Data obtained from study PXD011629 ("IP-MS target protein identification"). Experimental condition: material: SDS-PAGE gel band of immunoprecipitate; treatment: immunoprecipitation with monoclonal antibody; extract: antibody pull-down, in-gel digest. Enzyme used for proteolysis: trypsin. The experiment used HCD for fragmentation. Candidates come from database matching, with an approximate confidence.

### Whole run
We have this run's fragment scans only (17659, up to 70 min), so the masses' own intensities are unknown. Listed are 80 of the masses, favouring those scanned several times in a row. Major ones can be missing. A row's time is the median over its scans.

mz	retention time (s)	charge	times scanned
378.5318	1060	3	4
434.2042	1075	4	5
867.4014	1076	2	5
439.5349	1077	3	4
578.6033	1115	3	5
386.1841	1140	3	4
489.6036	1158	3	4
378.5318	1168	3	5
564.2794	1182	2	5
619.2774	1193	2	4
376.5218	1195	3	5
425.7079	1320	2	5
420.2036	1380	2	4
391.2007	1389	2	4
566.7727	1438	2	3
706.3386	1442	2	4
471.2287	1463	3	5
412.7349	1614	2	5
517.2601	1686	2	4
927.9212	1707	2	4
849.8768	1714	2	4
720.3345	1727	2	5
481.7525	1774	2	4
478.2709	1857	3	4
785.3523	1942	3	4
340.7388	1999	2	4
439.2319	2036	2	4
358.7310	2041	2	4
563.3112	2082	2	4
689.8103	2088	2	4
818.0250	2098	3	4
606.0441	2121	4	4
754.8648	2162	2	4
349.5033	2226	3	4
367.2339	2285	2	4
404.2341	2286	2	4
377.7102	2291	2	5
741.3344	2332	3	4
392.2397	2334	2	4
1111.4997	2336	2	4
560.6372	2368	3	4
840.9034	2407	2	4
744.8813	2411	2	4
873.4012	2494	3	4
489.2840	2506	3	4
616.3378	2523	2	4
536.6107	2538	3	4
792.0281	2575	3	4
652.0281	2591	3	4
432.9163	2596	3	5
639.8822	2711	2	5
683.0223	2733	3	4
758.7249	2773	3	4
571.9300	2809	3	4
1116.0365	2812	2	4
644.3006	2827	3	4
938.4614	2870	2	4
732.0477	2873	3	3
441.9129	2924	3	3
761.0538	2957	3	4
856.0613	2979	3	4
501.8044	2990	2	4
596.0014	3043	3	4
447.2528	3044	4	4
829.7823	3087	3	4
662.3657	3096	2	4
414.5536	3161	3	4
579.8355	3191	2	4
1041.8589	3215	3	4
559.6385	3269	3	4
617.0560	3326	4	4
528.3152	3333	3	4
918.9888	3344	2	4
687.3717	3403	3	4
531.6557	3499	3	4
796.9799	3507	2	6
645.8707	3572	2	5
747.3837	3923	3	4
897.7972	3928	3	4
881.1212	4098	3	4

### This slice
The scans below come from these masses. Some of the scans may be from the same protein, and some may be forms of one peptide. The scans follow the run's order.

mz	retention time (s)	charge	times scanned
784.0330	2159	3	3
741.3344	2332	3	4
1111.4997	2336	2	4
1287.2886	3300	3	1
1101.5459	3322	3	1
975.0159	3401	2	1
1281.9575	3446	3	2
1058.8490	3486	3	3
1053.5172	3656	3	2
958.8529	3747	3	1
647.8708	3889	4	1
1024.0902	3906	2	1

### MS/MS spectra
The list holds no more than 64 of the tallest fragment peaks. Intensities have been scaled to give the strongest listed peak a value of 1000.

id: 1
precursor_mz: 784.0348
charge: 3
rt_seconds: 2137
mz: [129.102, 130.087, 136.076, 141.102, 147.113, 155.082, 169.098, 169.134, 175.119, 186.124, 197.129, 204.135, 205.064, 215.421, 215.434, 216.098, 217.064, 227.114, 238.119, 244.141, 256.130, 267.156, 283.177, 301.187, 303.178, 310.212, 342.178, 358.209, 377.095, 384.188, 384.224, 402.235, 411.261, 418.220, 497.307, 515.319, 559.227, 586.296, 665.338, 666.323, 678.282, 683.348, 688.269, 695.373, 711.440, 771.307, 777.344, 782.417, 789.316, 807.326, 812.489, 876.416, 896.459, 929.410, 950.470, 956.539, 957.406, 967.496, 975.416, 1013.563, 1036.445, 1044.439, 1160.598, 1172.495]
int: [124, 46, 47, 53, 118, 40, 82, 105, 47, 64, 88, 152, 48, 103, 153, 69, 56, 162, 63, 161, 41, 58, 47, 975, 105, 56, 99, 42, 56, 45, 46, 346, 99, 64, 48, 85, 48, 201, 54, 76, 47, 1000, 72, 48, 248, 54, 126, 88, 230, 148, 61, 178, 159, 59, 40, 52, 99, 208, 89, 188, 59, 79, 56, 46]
Top candidate: KEM[Oxidation]SADVVC[Carbamidomethyl]M[Oxidation]SLANVPPGEQR (99%)
Source protein: Splicing factor 3B subunit 3 (SF3B3, Q15393, Homo sapiens)
Explained peaks:
175.119  y1
303.178  y2
342.178  y6^2
586.296  y5
665.338  y6-H2O
666.323  y6-NH3
678.282  b6
683.348  y6
777.344  b7
782.417  y7
876.416  b8
896.459  y8
950.470  y9-NH3
967.496  y9
1036.445  b9

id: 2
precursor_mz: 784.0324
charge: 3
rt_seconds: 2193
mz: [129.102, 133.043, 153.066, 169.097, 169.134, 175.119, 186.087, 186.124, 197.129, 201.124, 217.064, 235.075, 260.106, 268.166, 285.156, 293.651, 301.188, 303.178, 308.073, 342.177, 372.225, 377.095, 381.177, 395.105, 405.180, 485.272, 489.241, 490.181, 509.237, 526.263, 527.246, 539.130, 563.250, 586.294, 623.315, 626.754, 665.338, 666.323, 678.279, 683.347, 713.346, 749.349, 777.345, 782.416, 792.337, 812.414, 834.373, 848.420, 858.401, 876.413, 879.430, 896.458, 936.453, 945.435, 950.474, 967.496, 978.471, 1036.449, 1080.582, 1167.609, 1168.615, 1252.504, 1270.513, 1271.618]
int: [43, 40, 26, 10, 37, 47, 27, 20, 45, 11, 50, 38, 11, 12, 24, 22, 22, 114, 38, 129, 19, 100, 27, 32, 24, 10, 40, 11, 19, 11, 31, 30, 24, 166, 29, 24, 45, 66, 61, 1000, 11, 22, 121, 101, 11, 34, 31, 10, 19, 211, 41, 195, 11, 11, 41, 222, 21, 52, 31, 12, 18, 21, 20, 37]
The same precursor as scan 1. Shared peaks include that scan's y1, y2, y5, y6, y6^2, y7, y8 and y9.
Top candidate: KEM[Oxidation]SADVVC[Carbamidomethyl]M[Oxidation]SLANVPPGEQR (99%)
Source protein: Splicing factor 3B subunit 3 (SF3B3, Q15393, Homo sapiens)
Explained peaks:
133.043  immonium C(cam)
169.134  int VP-CO
175.119  y1
186.087  int AN
197.129  int VP
201.124  int SL
217.064  int M[Oxidation]S-H2O
235.075  int M[Oxidation]S
260.106  int VC[Carbamidomethyl]
285.156  int ANV
293.651  y5^2
303.178  y2
308.073  int C[Carbamidomethyl]M[Oxidation]
342.177  y6^2
377.095  int C[Carbamidomethyl]M[Oxidation]S-H2O
381.177  int PPGE
395.105  int C[Carbamidomethyl]M[Oxidation]S
405.180  b3
489.241  y4
509.237  int PPGEQ
563.250  b5
586.294  y5
626.754  b11-H2O^2
665.338  y6-H2O
666.323  y6-NH3
678.279  b6
683.347  y6
713.346  b7-CH4SO
749.349  a7
777.345  b7
782.416  y7
812.414  b8-CH4SO
834.373  b15^2
848.420  a8
858.401  b8-H2O
876.413  b8
879.430  y8-NH3
896.458  y8
950.474  y9-NH3
967.496  y9
1036.449  b9
1080.582  y10
1167.609  y11
1252.504  b11-H2O
1270.513  b11

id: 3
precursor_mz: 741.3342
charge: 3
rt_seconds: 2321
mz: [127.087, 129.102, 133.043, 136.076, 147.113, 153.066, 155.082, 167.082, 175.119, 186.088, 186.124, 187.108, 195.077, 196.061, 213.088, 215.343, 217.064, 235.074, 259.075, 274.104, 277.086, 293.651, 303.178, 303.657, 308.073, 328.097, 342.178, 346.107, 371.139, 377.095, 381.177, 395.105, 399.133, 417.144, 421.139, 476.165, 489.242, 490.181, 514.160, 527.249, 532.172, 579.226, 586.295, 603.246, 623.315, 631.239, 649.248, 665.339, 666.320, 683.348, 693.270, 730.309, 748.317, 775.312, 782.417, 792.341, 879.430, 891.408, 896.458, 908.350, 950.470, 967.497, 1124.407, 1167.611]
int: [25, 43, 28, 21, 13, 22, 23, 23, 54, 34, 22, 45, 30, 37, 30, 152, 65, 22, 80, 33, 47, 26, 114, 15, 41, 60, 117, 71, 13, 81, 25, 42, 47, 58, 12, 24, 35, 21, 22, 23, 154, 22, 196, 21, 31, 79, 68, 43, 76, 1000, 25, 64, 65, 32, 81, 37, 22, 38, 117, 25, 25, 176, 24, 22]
Compared with scan 2, this peptide measures about 128.09 Da lighter. The peaks in common include that scan's y5, y5^2, y6, y6^2, y7, y8, y9 and y11. Shifted by that mass: scan 2's b3 to 277.086 (b2 here), b7 to 649.248 (b6 here), b8 to 748.317 (b7 here), b9 to 908.350 (b8 here).
Top candidate: EM[Oxidation]SADVVC[Carbamidomethyl]M[Oxidation]SLANVPPGEQR (99%)
Source protein: Splicing factor 3B subunit 3 (SF3B3, Q15393, Homo sapiens)
Explained peaks:
127.087  int PG-CO
133.043  immonium C(cam)
155.082  int PG
175.119  y1
186.088  int AN
213.088  b2-CH4SO
217.064  int M[Oxidation]S-H2O
235.074  int M[Oxidation]S
259.075  b2-H2O
274.104  int SAD
277.086  b2
293.651  y5^2
303.178  y2
308.073  int C[Carbamidomethyl]M[Oxidation]
342.178  y6^2
346.107  b3-H2O
377.095  int C[Carbamidomethyl]M[Oxidation]S-H2O
381.177  int PPGE
395.105  int C[Carbamidomethyl]M[Oxidation]S
417.144  b4-H2O
421.139  int M[Oxidation]SAD
489.242  y4
532.172  b5-H2O
586.295  y5
631.239  b6-H2O
649.248  b6
665.339  y6-H2O
666.320  y6-NH3
683.348  y6
730.309  b7-H2O
748.317  b7
782.417  y7
879.430  y8-NH3
896.458  y8
908.350  b8
950.470  y9-NH3
967.497  y9
1124.407  b10-H2O
1167.611  y11

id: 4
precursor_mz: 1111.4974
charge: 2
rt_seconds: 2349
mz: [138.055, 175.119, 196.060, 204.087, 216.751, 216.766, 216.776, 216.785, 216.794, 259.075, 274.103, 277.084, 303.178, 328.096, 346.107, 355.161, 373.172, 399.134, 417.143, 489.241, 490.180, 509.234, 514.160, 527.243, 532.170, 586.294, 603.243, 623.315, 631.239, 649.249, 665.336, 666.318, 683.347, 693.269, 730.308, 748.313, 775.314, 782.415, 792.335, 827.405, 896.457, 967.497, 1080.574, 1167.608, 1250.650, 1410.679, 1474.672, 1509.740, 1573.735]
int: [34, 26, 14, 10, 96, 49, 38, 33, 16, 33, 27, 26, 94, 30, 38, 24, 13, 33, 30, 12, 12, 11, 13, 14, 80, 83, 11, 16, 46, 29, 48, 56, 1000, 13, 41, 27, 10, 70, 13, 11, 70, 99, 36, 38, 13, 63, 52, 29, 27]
The same neutral mass as scan 3, at another charge and at about the same time. The peaks in common include that scan's y2, y4, y5, y6, y7, y8, y9 and y11.
Top candidate: EM[Oxidation]SADVVC[Carbamidomethyl]M[Oxidation]SLANVPPGEQR (99%)
Source protein: Splicing factor 3B subunit 3 (SF3B3, Q15393, Homo sapiens)
Explained peaks:
175.119  y1
259.075  b2-H2O
274.103  int SAD
277.084  b2
303.178  y2
346.107  b3-H2O
373.172  int SADV
417.143  b4-H2O
489.241  y4
509.234  int PPGEQ
532.170  b5-H2O
586.294  y5
631.239  b6-H2O
649.249  b6
665.336  y6-H2O
666.318  y6-NH3
683.347  y6
730.308  b7-H2O
748.313  b7
782.415  y7
896.457  y8
967.497  y9
1080.574  y10
1167.608  y11
1250.650  y12-CH4SO
1410.679  y13-CH4SO
1474.672  y13
1509.740  y14-CH4SO
1573.735  y14

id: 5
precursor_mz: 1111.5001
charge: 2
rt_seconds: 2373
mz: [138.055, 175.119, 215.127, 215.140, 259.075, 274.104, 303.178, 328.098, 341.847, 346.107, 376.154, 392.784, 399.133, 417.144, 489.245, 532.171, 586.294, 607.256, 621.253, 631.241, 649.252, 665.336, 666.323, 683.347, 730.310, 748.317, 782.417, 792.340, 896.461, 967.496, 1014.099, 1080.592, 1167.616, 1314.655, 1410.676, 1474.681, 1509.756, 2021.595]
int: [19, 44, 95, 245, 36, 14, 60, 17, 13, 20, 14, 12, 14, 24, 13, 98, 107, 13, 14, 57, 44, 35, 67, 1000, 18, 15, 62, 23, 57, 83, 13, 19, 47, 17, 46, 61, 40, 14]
The same neutral mass as scan 3, at another charge. Recurring here: that scan's y2, y4, y5, y6, y7, y8, y9 and y11.
Top candidate: EM[Oxidation]SADVVC[Carbamidomethyl]M[Oxidation]SLANVPPGEQR (99%)
Source protein: Splicing factor 3B subunit 3 (SF3B3, Q15393, Homo sapiens)
Explained peaks:
175.119  y1
259.075  b2-H2O
274.104  int SAD
303.178  y2
346.107  b3-H2O
417.144  b4-H2O
489.245  y4
532.171  b5-H2O
586.294  y5
621.253  a6
631.241  b6-H2O
649.252  b6
665.336  y6-H2O
666.323  y6-NH3
683.347  y6
730.310  b7-H2O
748.317  b7
782.417  y7
896.461  y8
967.496  y9
1080.592  y10
1167.616  y11
1314.655  y12
1410.676  y13-CH4SO
1474.681  y13
1509.756  y14-CH4SO

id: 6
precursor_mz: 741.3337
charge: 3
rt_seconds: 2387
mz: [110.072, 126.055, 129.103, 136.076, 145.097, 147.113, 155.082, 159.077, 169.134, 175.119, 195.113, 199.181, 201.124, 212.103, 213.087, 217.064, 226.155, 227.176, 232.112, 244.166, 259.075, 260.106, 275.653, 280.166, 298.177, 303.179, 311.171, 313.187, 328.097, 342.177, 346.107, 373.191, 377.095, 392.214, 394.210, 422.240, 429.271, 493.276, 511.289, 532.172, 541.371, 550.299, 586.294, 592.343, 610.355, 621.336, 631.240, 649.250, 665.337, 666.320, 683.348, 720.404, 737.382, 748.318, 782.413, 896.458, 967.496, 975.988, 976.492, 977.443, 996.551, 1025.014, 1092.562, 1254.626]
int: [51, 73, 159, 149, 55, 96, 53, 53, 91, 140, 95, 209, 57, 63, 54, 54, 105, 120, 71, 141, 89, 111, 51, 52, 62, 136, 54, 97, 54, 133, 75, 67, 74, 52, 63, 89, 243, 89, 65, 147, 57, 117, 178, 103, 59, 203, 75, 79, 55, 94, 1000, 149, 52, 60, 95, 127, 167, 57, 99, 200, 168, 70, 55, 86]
The same neutral mass as scan 4, in a different charge state. Shared peaks include that scan's b7, y1, y2, y5, y6, y7, y8 and y9.
Top candidate: EM[Oxidation]SADVVC[Carbamidomethyl]M[Oxidation]SLANVPPGEQR (90%)
Source protein: Splicing factor 3B subunit 3 (SF3B3, Q15393, Homo sapiens)
Explained peaks:
175.119  y1
213.087  b2-CH4SO
259.075  b2-H2O
303.179  y2
311.171  int NVP
342.177  y6^2
346.107  b3-H2O
532.172  b5-H2O
586.294  y5
631.240  b6-H2O
649.250  b6
665.337  y6-H2O
666.320  y6-NH3
683.348  y6
748.318  b7
782.413  y7
896.458  y8
967.496  y9
Apparently also in the isolation window: PAGPVQAVPPPPPVPTEPKQPTEEEASSK, charge 4, m/z 741.13; its peaks: y1 147.113, y4 392.214, b5 422.240, b6 550.299, b7 621.336, b8 720.404, y9 977.443

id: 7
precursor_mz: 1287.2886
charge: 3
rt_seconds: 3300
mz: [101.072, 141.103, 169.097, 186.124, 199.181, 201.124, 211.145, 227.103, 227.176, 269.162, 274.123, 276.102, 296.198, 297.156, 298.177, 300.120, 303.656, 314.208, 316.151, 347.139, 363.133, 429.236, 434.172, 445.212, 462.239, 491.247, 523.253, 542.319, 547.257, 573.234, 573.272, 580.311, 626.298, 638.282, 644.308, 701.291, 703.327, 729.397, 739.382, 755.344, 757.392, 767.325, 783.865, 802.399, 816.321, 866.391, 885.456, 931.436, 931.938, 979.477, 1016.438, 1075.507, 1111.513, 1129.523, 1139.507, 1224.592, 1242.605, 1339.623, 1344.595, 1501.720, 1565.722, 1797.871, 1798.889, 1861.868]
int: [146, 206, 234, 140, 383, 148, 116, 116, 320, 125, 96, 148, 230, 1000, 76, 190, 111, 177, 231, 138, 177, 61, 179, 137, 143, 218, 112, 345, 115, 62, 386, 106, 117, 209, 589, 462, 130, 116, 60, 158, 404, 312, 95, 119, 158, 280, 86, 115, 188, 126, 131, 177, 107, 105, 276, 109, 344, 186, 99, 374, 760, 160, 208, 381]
Top candidate: IISLDPSDC[Carbamidomethyl]LQPLSM[Oxidation]QALPAQPESLC[Carbamidomethyl]IVEM[Oxidation]GGTEK (85%)
Source protein: Splicing factor 3B subunit 3 (SF3B3, Q15393, Homo sapiens)
Explained peaks:
101.072  immonium Q
199.181  a2
227.176  b2
296.198  b3-H2O
297.156  int PAQ
298.177  int PLS
300.120  int DPS
314.208  b3
316.151  int SLD
347.139  int M[Oxidation]QA
363.133  int SM[Oxidation]Q
429.236  int ISLD
434.172  int SM[Oxidation]QA
445.212  int PLSM[Oxidation]
491.247  y5
523.253  int PAQPE
542.319  b5
573.234  int PSDC[Carbamidomethyl]L
573.272  int PLSM[Oxidation]Q
638.282  y6
644.308  int PLSM[Oxidation]QA
701.291  int PSDC[Carbamidomethyl]LQ
703.327  y7-CH4SO
767.325  y7
802.399  y8-CH4SO
866.391  y8
931.436  y17^2
931.938  y17^2 iso1
979.477  y9
1075.507  y10-CH4SO
1139.507  y10
1224.592  b11-H2O
1242.605  b11
1339.623  y12
1501.720  y14-CH4SO
1565.722  y14
1797.871  y17-CH4SO
1798.889  y17-CH4SO iso1
1861.868  y17

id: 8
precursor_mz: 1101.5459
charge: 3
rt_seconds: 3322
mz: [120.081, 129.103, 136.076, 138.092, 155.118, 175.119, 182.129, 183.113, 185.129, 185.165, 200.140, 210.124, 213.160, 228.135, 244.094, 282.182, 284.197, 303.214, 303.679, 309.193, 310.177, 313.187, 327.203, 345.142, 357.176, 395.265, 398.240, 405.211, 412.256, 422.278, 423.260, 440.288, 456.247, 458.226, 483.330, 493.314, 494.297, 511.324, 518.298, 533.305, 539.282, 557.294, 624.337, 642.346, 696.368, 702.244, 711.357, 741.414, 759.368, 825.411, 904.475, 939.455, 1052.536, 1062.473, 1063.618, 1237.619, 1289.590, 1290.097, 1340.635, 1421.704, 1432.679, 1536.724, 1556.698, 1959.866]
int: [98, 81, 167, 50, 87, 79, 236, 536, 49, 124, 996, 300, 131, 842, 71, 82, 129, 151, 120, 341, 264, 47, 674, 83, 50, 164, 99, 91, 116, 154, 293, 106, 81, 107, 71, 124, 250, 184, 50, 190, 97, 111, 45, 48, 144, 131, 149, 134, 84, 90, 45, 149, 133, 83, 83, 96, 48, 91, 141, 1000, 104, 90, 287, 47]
Top candidate: QVVIALTGGELVYFEM[Oxidation]DPSGQLNEYTERK (99%)
Source protein: Splicing factor 3B subunit 3 (SF3B3, Q15393, Homo sapiens)
Explained peaks:
120.081  immonium F
129.103  y1-H2O
136.076  immonium Y
185.129  int IA
185.165  int VI-CO
200.140  a2
210.124  b2-H2O
213.160  int VI
228.135  b2
244.094  int NE
284.197  int VIA
303.214  y2
309.193  b3-H2O
310.177  b3-NH3
327.203  b3
345.142  int TGGE
357.176  int LNE
422.278  b4-H2O
423.260  b4-NH3
440.288  b4
483.330  a5
493.314  b5-H2O
494.297  b5-NH3
511.324  b5
533.305  y4
696.368  y5
711.357  y12^2
825.411  y6
939.455  y7
1052.536  y8
1063.618  b11-H2O
1237.619  y10
1289.590  y22^2
1290.097  y22^2 iso1
1421.704  y12
1536.724  y13
1959.866  y16

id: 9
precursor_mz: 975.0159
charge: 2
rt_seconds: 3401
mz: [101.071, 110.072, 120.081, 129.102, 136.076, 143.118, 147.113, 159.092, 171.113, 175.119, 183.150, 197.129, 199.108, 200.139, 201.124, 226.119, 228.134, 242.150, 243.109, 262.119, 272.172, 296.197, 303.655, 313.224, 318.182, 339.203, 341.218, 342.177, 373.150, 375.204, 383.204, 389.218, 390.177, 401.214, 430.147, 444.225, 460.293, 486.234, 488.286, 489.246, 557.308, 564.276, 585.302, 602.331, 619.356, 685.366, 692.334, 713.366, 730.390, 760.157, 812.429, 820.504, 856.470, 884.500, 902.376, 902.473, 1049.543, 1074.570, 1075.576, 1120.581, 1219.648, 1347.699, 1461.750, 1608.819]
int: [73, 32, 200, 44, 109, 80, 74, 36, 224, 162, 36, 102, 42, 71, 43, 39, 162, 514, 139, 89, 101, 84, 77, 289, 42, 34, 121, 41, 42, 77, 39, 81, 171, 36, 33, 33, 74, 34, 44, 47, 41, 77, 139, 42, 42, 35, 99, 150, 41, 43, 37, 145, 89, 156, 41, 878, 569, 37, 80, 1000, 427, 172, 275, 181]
Top candidate: LGAVFNQVAFPLQYT[Formyl]PR (90%)
Source protein: Splicing factor 3B subunit 3 (SF3B3, Q15393, Homo sapiens)
Explained peaks:
101.071  immonium Q
120.081  immonium F
136.076  immonium Y
143.118  a2
171.113  b2
175.119  y1
200.139  int QV-CO
228.134  int QV
242.150  b3
243.109  int NQ
262.119  int FN
272.172  y2
313.224  a4
318.182  int AVF
339.203  int PLQ
341.218  b4
342.177  int NQV
375.204  int GAVF
383.204  y3-H2O
390.177  int FNQ
401.214  y3
460.293  a5
488.286  b5
489.246  int VFNQ
564.276  y4
585.302  b6-NH3
602.331  b6
692.334  y5
713.366  b7-NH3
730.390  b7
812.429  b8-NH3
902.473  y7
1049.543  y8
1120.581  y9
1219.648  y10
1347.699  y11
1461.750  y12
1608.819  y13

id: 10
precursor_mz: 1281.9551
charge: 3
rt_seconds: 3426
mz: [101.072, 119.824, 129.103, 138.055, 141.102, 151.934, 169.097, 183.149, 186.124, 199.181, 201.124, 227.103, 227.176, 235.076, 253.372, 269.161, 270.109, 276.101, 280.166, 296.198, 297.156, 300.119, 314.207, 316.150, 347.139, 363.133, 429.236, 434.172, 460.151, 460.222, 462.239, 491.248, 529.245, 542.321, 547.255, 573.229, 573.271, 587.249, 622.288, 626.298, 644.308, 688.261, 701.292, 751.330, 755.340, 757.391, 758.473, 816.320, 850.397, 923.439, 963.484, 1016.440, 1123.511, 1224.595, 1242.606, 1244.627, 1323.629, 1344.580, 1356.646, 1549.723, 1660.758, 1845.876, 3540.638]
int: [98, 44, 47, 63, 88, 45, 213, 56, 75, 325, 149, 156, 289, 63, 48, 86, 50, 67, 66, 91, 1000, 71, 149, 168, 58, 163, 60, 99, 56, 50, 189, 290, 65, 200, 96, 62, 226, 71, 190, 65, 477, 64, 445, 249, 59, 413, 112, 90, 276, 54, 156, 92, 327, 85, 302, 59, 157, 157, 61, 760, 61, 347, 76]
Against scan 7, this peptide measures about 16.00 Da lighter. The peaks in common include scan 7's b2, b3, b5, b11 and y5. Shifted by that mass: that scan's y6 to 622.288, y7 to 751.330, y8 to 850.397, y9 to 963.484, y10 to 1123.511.
Top candidate: IISLDPSDC[Carbamidomethyl]LQPLSM[Oxidation]QALPAQPESLC[Carbamidomethyl]IVEMGGTEK (90%)
Source protein: Splicing factor 3B subunit 3 (SF3B3, Q15393, Homo sapiens)
Explained peaks:
101.072  immonium Q
129.103  y1-H2O
141.102  int PA-CO
169.097  int PA
199.181  a2
201.124  int IS
227.103  int PE
227.176  b2
235.076  int SM[Oxidation]
276.101  int M[Oxidation]Q
296.198  b3-H2O
297.156  int PAQ
300.119  int DPS
314.207  b3
316.150  int SLD
347.139  int M[Oxidation]QA
363.133  int SM[Oxidation]Q
429.236  int ISLD
434.172  int SM[Oxidation]QA
460.151  int PSDC[Carbamidomethyl]
460.222  int M[Oxidation]QAL
491.248  y5
542.321  b5
573.271  int PLSM[Oxidation]Q
587.249  int PESLC[Carbamidomethyl]
622.288  y6
644.308  int PLSM[Oxidation]QA
701.292  int PSDC[Carbamidomethyl]LQ
751.330  y7
850.397  y8
923.439  y17^2
963.484  y9
1123.511  y10
1224.595  b11-H2O
1242.606  b11
1323.629  y12
1356.646  y25-H2O^2
1549.723  y14
1660.758  y15-NH3
1845.876  y17

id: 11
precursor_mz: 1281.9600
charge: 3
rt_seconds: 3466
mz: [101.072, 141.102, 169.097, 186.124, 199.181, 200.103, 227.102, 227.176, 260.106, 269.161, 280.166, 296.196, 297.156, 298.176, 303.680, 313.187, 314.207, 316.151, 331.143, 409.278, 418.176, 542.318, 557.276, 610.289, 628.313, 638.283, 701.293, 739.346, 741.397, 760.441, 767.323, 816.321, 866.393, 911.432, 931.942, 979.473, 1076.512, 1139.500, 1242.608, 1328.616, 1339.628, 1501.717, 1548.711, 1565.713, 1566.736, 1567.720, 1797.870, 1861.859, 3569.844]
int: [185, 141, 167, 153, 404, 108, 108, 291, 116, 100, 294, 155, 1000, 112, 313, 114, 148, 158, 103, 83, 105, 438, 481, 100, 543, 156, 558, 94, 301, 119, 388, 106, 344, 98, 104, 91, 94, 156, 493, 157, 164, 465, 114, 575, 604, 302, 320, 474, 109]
Same precursor as scan 10. A modification may sit on another residue here, which would move the fragments between the two sites. Recurring here: that scan's b2, b3, b5 and b11.
Top candidate: IISLDPSDC[Carbamidomethyl]LQPLSMQALPAQPESLC[Carbamidomethyl]IVEM[Oxidation]GGTEK (90%)
Source protein: Splicing factor 3B subunit 3 (SF3B3, Q15393, Homo sapiens)
Explained peaks:
101.072  immonium Q
199.181  a2
227.176  b2
280.166  int PLS-H2O
296.196  b3-H2O
297.156  int PAQ
298.176  int PLS
313.187  int QAL
314.207  b3
316.151  int SLD
331.143  int MQA
409.278  b4-H2O
418.176  int SMQA
542.318  b5
557.276  int PLSMQ
628.313  int PLSMQA
638.283  y6
701.293  int PSDC[Carbamidomethyl]LQ
767.323  y7
866.393  y8
979.473  y9
1139.500  y10
1242.608  b11
1339.628  y12
1501.717  y14-CH4SO
1548.711  y14-NH3
1565.713  y14
1797.870  y17-CH4SO
1861.859  y17

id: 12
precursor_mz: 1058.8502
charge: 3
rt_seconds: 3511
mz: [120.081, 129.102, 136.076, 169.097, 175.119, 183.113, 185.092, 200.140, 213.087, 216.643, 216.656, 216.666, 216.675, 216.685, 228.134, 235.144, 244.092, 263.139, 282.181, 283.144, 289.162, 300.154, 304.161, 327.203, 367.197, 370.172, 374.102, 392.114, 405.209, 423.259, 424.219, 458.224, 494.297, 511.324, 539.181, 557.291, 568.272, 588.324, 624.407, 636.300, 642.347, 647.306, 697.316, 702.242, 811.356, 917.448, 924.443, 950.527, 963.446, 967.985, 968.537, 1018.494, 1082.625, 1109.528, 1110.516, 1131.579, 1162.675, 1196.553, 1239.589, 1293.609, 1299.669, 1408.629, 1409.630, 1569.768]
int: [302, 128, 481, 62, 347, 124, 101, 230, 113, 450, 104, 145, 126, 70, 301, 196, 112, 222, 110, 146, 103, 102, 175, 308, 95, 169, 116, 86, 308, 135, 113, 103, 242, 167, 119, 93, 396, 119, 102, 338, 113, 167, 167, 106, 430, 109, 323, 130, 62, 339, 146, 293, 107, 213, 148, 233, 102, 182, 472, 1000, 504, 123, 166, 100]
Against scan 8, the neutral mass is about 128.09 Da lighter. The peaks in common include that scan's b2, b3 and b5. Moved by the same mass: scan 8's y4 to 405.209 (y3 here), y5 to 568.272 (y4 here), y6 to 697.316 (y5 here), y7 to 811.356 (y6 here), y8 to 924.443 (y7 here).
Top candidate: QVVIALTGGELVYFEM[Oxidation]DPSGQLNEYTER (99%)
Source protein: Splicing factor 3B subunit 3 (SF3B3, Q15393, Homo sapiens)
Explained peaks:
120.081  immonium F
136.076  immonium Y
175.119  y1
185.092  int PS
200.140  a2
213.087  int DP
228.134  b2
235.144  int VY-CO
244.092  int NE
263.139  int VY
300.154  int GEL
304.161  y2
327.203  b3
370.172  int PSGQ
374.102  int EM[Oxidation]D-H2O
392.114  int EM[Oxidation]D
405.209  y3
423.259  b4-NH3
494.297  b5-NH3
511.324  b5
539.181  int FEM[Oxidation]D
568.272  y4
624.407  b6
647.306  y11^2
697.316  y5
811.356  y6
924.443  y7
950.527  b10-H2O
968.537  b10
1109.528  y9
1162.675  b12-H2O
1196.553  y10
1293.609  y11
1408.629  y12
1409.630  y12 iso1

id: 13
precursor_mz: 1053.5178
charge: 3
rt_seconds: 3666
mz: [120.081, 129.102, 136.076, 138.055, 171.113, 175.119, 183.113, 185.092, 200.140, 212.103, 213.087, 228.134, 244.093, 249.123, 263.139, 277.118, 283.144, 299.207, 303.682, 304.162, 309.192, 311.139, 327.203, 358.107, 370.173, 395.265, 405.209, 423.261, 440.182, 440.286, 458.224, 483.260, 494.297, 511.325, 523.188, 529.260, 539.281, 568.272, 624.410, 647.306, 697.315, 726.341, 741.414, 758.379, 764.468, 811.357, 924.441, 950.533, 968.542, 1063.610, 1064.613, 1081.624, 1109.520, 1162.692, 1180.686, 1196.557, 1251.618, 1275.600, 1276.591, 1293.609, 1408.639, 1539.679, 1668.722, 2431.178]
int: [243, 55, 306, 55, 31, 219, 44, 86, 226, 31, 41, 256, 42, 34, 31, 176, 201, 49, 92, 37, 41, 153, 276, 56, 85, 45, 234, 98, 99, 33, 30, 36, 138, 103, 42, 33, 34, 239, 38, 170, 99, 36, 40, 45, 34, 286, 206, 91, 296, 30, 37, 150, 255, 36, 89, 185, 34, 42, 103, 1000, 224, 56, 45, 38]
Relative to scan 12, this peptide measures about 16.00 Da lighter. Shared peaks include scan 12's y5, y6, y7, y9, y10, y11, y11^2 and y12.
Top candidate: QVVIALTGGELVYFEMDPSGQLNEYTER (99%)
Source protein: Splicing factor 3B subunit 3 (SF3B3, Q15393, Homo sapiens)
Explained peaks:
120.081  immonium F
136.076  immonium Y
175.119  y1
185.092  int PS
200.140  a2
213.087  int DP
228.134  b2
244.093  int NE
249.123  int FE-CO
263.139  int VY
277.118  int FE
283.144  int YF-CO
299.207  a3
304.162  y2
309.192  b3-H2O
311.139  int YF
327.203  b3
370.173  int PSGQ
405.209  y3
423.261  b4-NH3
440.182  int YFE
440.286  b4
483.260  int PSGQL
494.297  b5-NH3
511.325  b5
523.188  int FEMD
568.272  y4
624.410  b6
647.306  y11^2
697.315  y5
764.468  b8-H2O
811.357  y6
924.441  y7
950.533  b10-H2O
968.542  b10
1063.610  b11-H2O
1064.613  b11-H2O iso1
1081.624  b11
1109.520  y9
1162.692  b12-H2O
1180.686  b12
1196.557  y10
1275.600  y11-H2O
1276.591  y11-NH3
1293.609  y11
1408.639  y12
1539.679  y13
1668.722  y14

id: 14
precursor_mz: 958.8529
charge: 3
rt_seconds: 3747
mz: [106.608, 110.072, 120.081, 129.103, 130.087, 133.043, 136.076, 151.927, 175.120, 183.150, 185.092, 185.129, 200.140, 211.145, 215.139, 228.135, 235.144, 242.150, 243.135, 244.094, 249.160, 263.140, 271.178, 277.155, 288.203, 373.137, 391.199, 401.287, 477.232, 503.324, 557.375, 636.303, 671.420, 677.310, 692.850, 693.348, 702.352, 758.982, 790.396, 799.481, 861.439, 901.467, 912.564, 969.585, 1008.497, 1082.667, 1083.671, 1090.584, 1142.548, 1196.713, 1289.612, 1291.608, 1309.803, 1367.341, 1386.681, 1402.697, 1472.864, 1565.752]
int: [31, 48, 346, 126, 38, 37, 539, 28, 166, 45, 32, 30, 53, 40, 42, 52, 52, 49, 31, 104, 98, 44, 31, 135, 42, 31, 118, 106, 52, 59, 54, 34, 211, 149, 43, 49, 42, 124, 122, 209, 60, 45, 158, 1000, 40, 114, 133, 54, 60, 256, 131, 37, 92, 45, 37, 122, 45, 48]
Top candidate: QDELGERGSIGFLYLNIGLQNGVLLR (99%)
Source protein: Splicing factor 3B subunit 3 (SF3B3, Q15393, Homo sapiens)
Explained peaks:
120.081  immonium F
136.076  immonium Y
175.120  y1
200.140  int LN-CO
215.139  int EL-CO
228.135  int LN
242.150  int LQ
243.135  int EL
244.094  b2
249.160  int LY-CO
271.178  y2-NH3
277.155  int LY
288.203  y2
373.137  b3
391.199  int YLN
401.287  y3
557.375  y5
636.303  b12-H2O^2
671.420  y6
692.850  b13-H2O^2
693.348  b13-NH3^2
799.481  y7
912.564  y8
969.585  y9
1082.667  y10
1083.671  y10 iso1
1142.548  b11
1196.713  y11
1289.612  b12
1309.803  y12
1402.697  b13
1472.864  y13
1565.752  b14

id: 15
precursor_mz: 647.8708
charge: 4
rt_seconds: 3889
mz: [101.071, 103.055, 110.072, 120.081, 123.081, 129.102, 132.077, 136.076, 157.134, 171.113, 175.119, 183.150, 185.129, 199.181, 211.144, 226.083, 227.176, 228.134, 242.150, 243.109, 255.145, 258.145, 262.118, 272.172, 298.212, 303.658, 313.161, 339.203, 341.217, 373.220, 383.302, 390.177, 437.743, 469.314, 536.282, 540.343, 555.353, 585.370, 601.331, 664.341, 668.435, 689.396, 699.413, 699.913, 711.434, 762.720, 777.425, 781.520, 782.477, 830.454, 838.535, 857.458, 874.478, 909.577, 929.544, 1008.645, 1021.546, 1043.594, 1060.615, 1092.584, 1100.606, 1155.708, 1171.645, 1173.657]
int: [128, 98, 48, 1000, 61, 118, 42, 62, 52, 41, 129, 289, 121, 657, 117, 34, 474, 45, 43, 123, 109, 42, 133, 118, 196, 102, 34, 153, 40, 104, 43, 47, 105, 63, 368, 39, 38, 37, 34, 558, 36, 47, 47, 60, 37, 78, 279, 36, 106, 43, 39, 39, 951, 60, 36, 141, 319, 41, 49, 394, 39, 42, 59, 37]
Top candidate: ILALEKLGAVFNQVAFPLQYTPR (99%)
Source protein: Splicing factor 3B subunit 3 (SF3B3, Q15393, Homo sapiens)
Explained peaks:
101.071  immonium Q
120.081  immonium F
136.076  immonium Y
157.134  int LA-CO
171.113  int LG
175.119  y1
183.150  int PL-CO
185.129  int LA
199.181  a2
211.144  int PL
227.176  b2
228.134  int QV
242.150  int LQ
243.109  int NQ
255.145  y2-NH3
258.145  int EK
262.118  int FN
272.172  y2
298.212  b3
339.203  int PLQ
341.217  int LGAV
373.220  y3
390.177  int FNQ
437.743  y7^2
536.282  y4
540.343  b5
664.341  y5
668.435  b6
699.413  b13^2
699.913  b13^2 iso1
777.425  y6
781.520  b7
838.535  b8
857.458  y7-NH3
874.478  y7
909.577  b9
1008.645  b10
1021.546  y8
1092.584  y9
1155.708  b11

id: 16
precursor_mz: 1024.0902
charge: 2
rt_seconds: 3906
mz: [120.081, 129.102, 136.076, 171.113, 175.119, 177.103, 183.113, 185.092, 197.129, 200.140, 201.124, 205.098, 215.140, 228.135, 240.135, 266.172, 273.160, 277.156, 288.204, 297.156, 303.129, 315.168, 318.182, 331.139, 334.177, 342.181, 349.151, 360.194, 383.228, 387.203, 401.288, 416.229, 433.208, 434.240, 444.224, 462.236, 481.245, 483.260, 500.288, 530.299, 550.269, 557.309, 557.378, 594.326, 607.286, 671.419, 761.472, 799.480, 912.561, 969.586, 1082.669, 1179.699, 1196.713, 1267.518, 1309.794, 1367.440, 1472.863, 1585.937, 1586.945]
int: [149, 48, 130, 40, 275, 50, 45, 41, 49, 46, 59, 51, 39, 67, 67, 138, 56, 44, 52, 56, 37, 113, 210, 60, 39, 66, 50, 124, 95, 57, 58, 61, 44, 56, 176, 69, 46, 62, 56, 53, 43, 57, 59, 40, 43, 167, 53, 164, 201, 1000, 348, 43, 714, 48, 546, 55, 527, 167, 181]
Against scan 14, the neutral mass is about 827.37 Da lighter. The peaks in common include scan 14's y6, y7, y8, y9, y10, y11, y12 and y13. Moved by the same mass: that scan's b12 to 462.236 (b5 here).
Top candidate: GSIGFLYLNIGLQNGVLLR (99%)
Source protein: Splicing factor 3B subunit 3 (SF3B3, Q15393, Homo sapiens)
Explained peaks:
120.081  immonium F
136.076  immonium Y
171.113  int IG
175.119  y1
177.103  int GF-CO
183.113  int SI-H2O
200.140  int LN-CO
201.124  int SI
205.098  int GF
228.135  int LN
240.135  b3-H2O
277.156  int LY
288.204  y2
297.156  b4-H2O
315.168  b4
318.182  int IGF
401.288  y3
434.240  a5
444.224  b5-H2O
462.236  b5
481.245  int GFLY
557.309  b6-H2O
557.378  y5
671.419  y6
799.480  y7
912.561  y8
969.586  y9
1082.669  y10
1196.713  y11
1309.794  y12
1472.863  y13
1585.937  y14
1586.945  y14 iso1

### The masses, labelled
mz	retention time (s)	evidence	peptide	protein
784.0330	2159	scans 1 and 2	KEM[Oxidation]SADVVC[Carbamidomethyl]M[Oxidation]SLANVPPGEQR	SF3B3
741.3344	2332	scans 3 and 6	EM[Oxidation]SADVVC[Carbamidomethyl]M[Oxidation]SLANVPPGEQR	SF3B3
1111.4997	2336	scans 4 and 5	EM[Oxidation]SADVVC[Carbamidomethyl]M[Oxidation]SLANVPPGEQR	SF3B3
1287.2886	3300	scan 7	IISLDPSDC[Carbamidomethyl]LQPLSM[Oxidation]QALPAQPESLC[Carbamidomethyl]IVEM[Oxidation]GGTEK	SF3B3
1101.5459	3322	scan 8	QVVIALTGGELVYFEM[Oxidation]DPSGQLNEYTERK	SF3B3
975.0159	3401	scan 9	LGAVFNQVAFPLQYT[Formyl]PR	SF3B3
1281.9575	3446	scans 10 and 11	IISLDPSDC[Carbamidomethyl]LQPLSMQALPAQPESLC[Carbamidomethyl]IVEM[Oxidation]GGTEK	SF3B3
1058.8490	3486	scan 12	QVVIALTGGELVYFEM[Oxidation]DPSGQLNEYTER	SF3B3
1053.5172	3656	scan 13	QVVIALTGGELVYFEMDPSGQLNEYTER	SF3B3
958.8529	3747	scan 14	QDELGERGSIGFLYLNIGLQNGVLLR	SF3B3
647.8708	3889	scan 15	ILALEKLGAVFNQVAFPLQYTPR	SF3B3
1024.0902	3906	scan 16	GSIGFLYLNIGLQNGVLLR	SF3B3

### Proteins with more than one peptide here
- Scans 1, 2, 3, 4, 5, 6, 7, 8, 9, 10, 11, 12, 13, 14, 15 and 16: 9 peptides of Splicing factor 3B subunit 3 (SF3B3, Q15393, Homo sapiens). These scans cover residues 553-601, 616-676 and 764-786 of its 1217 residues.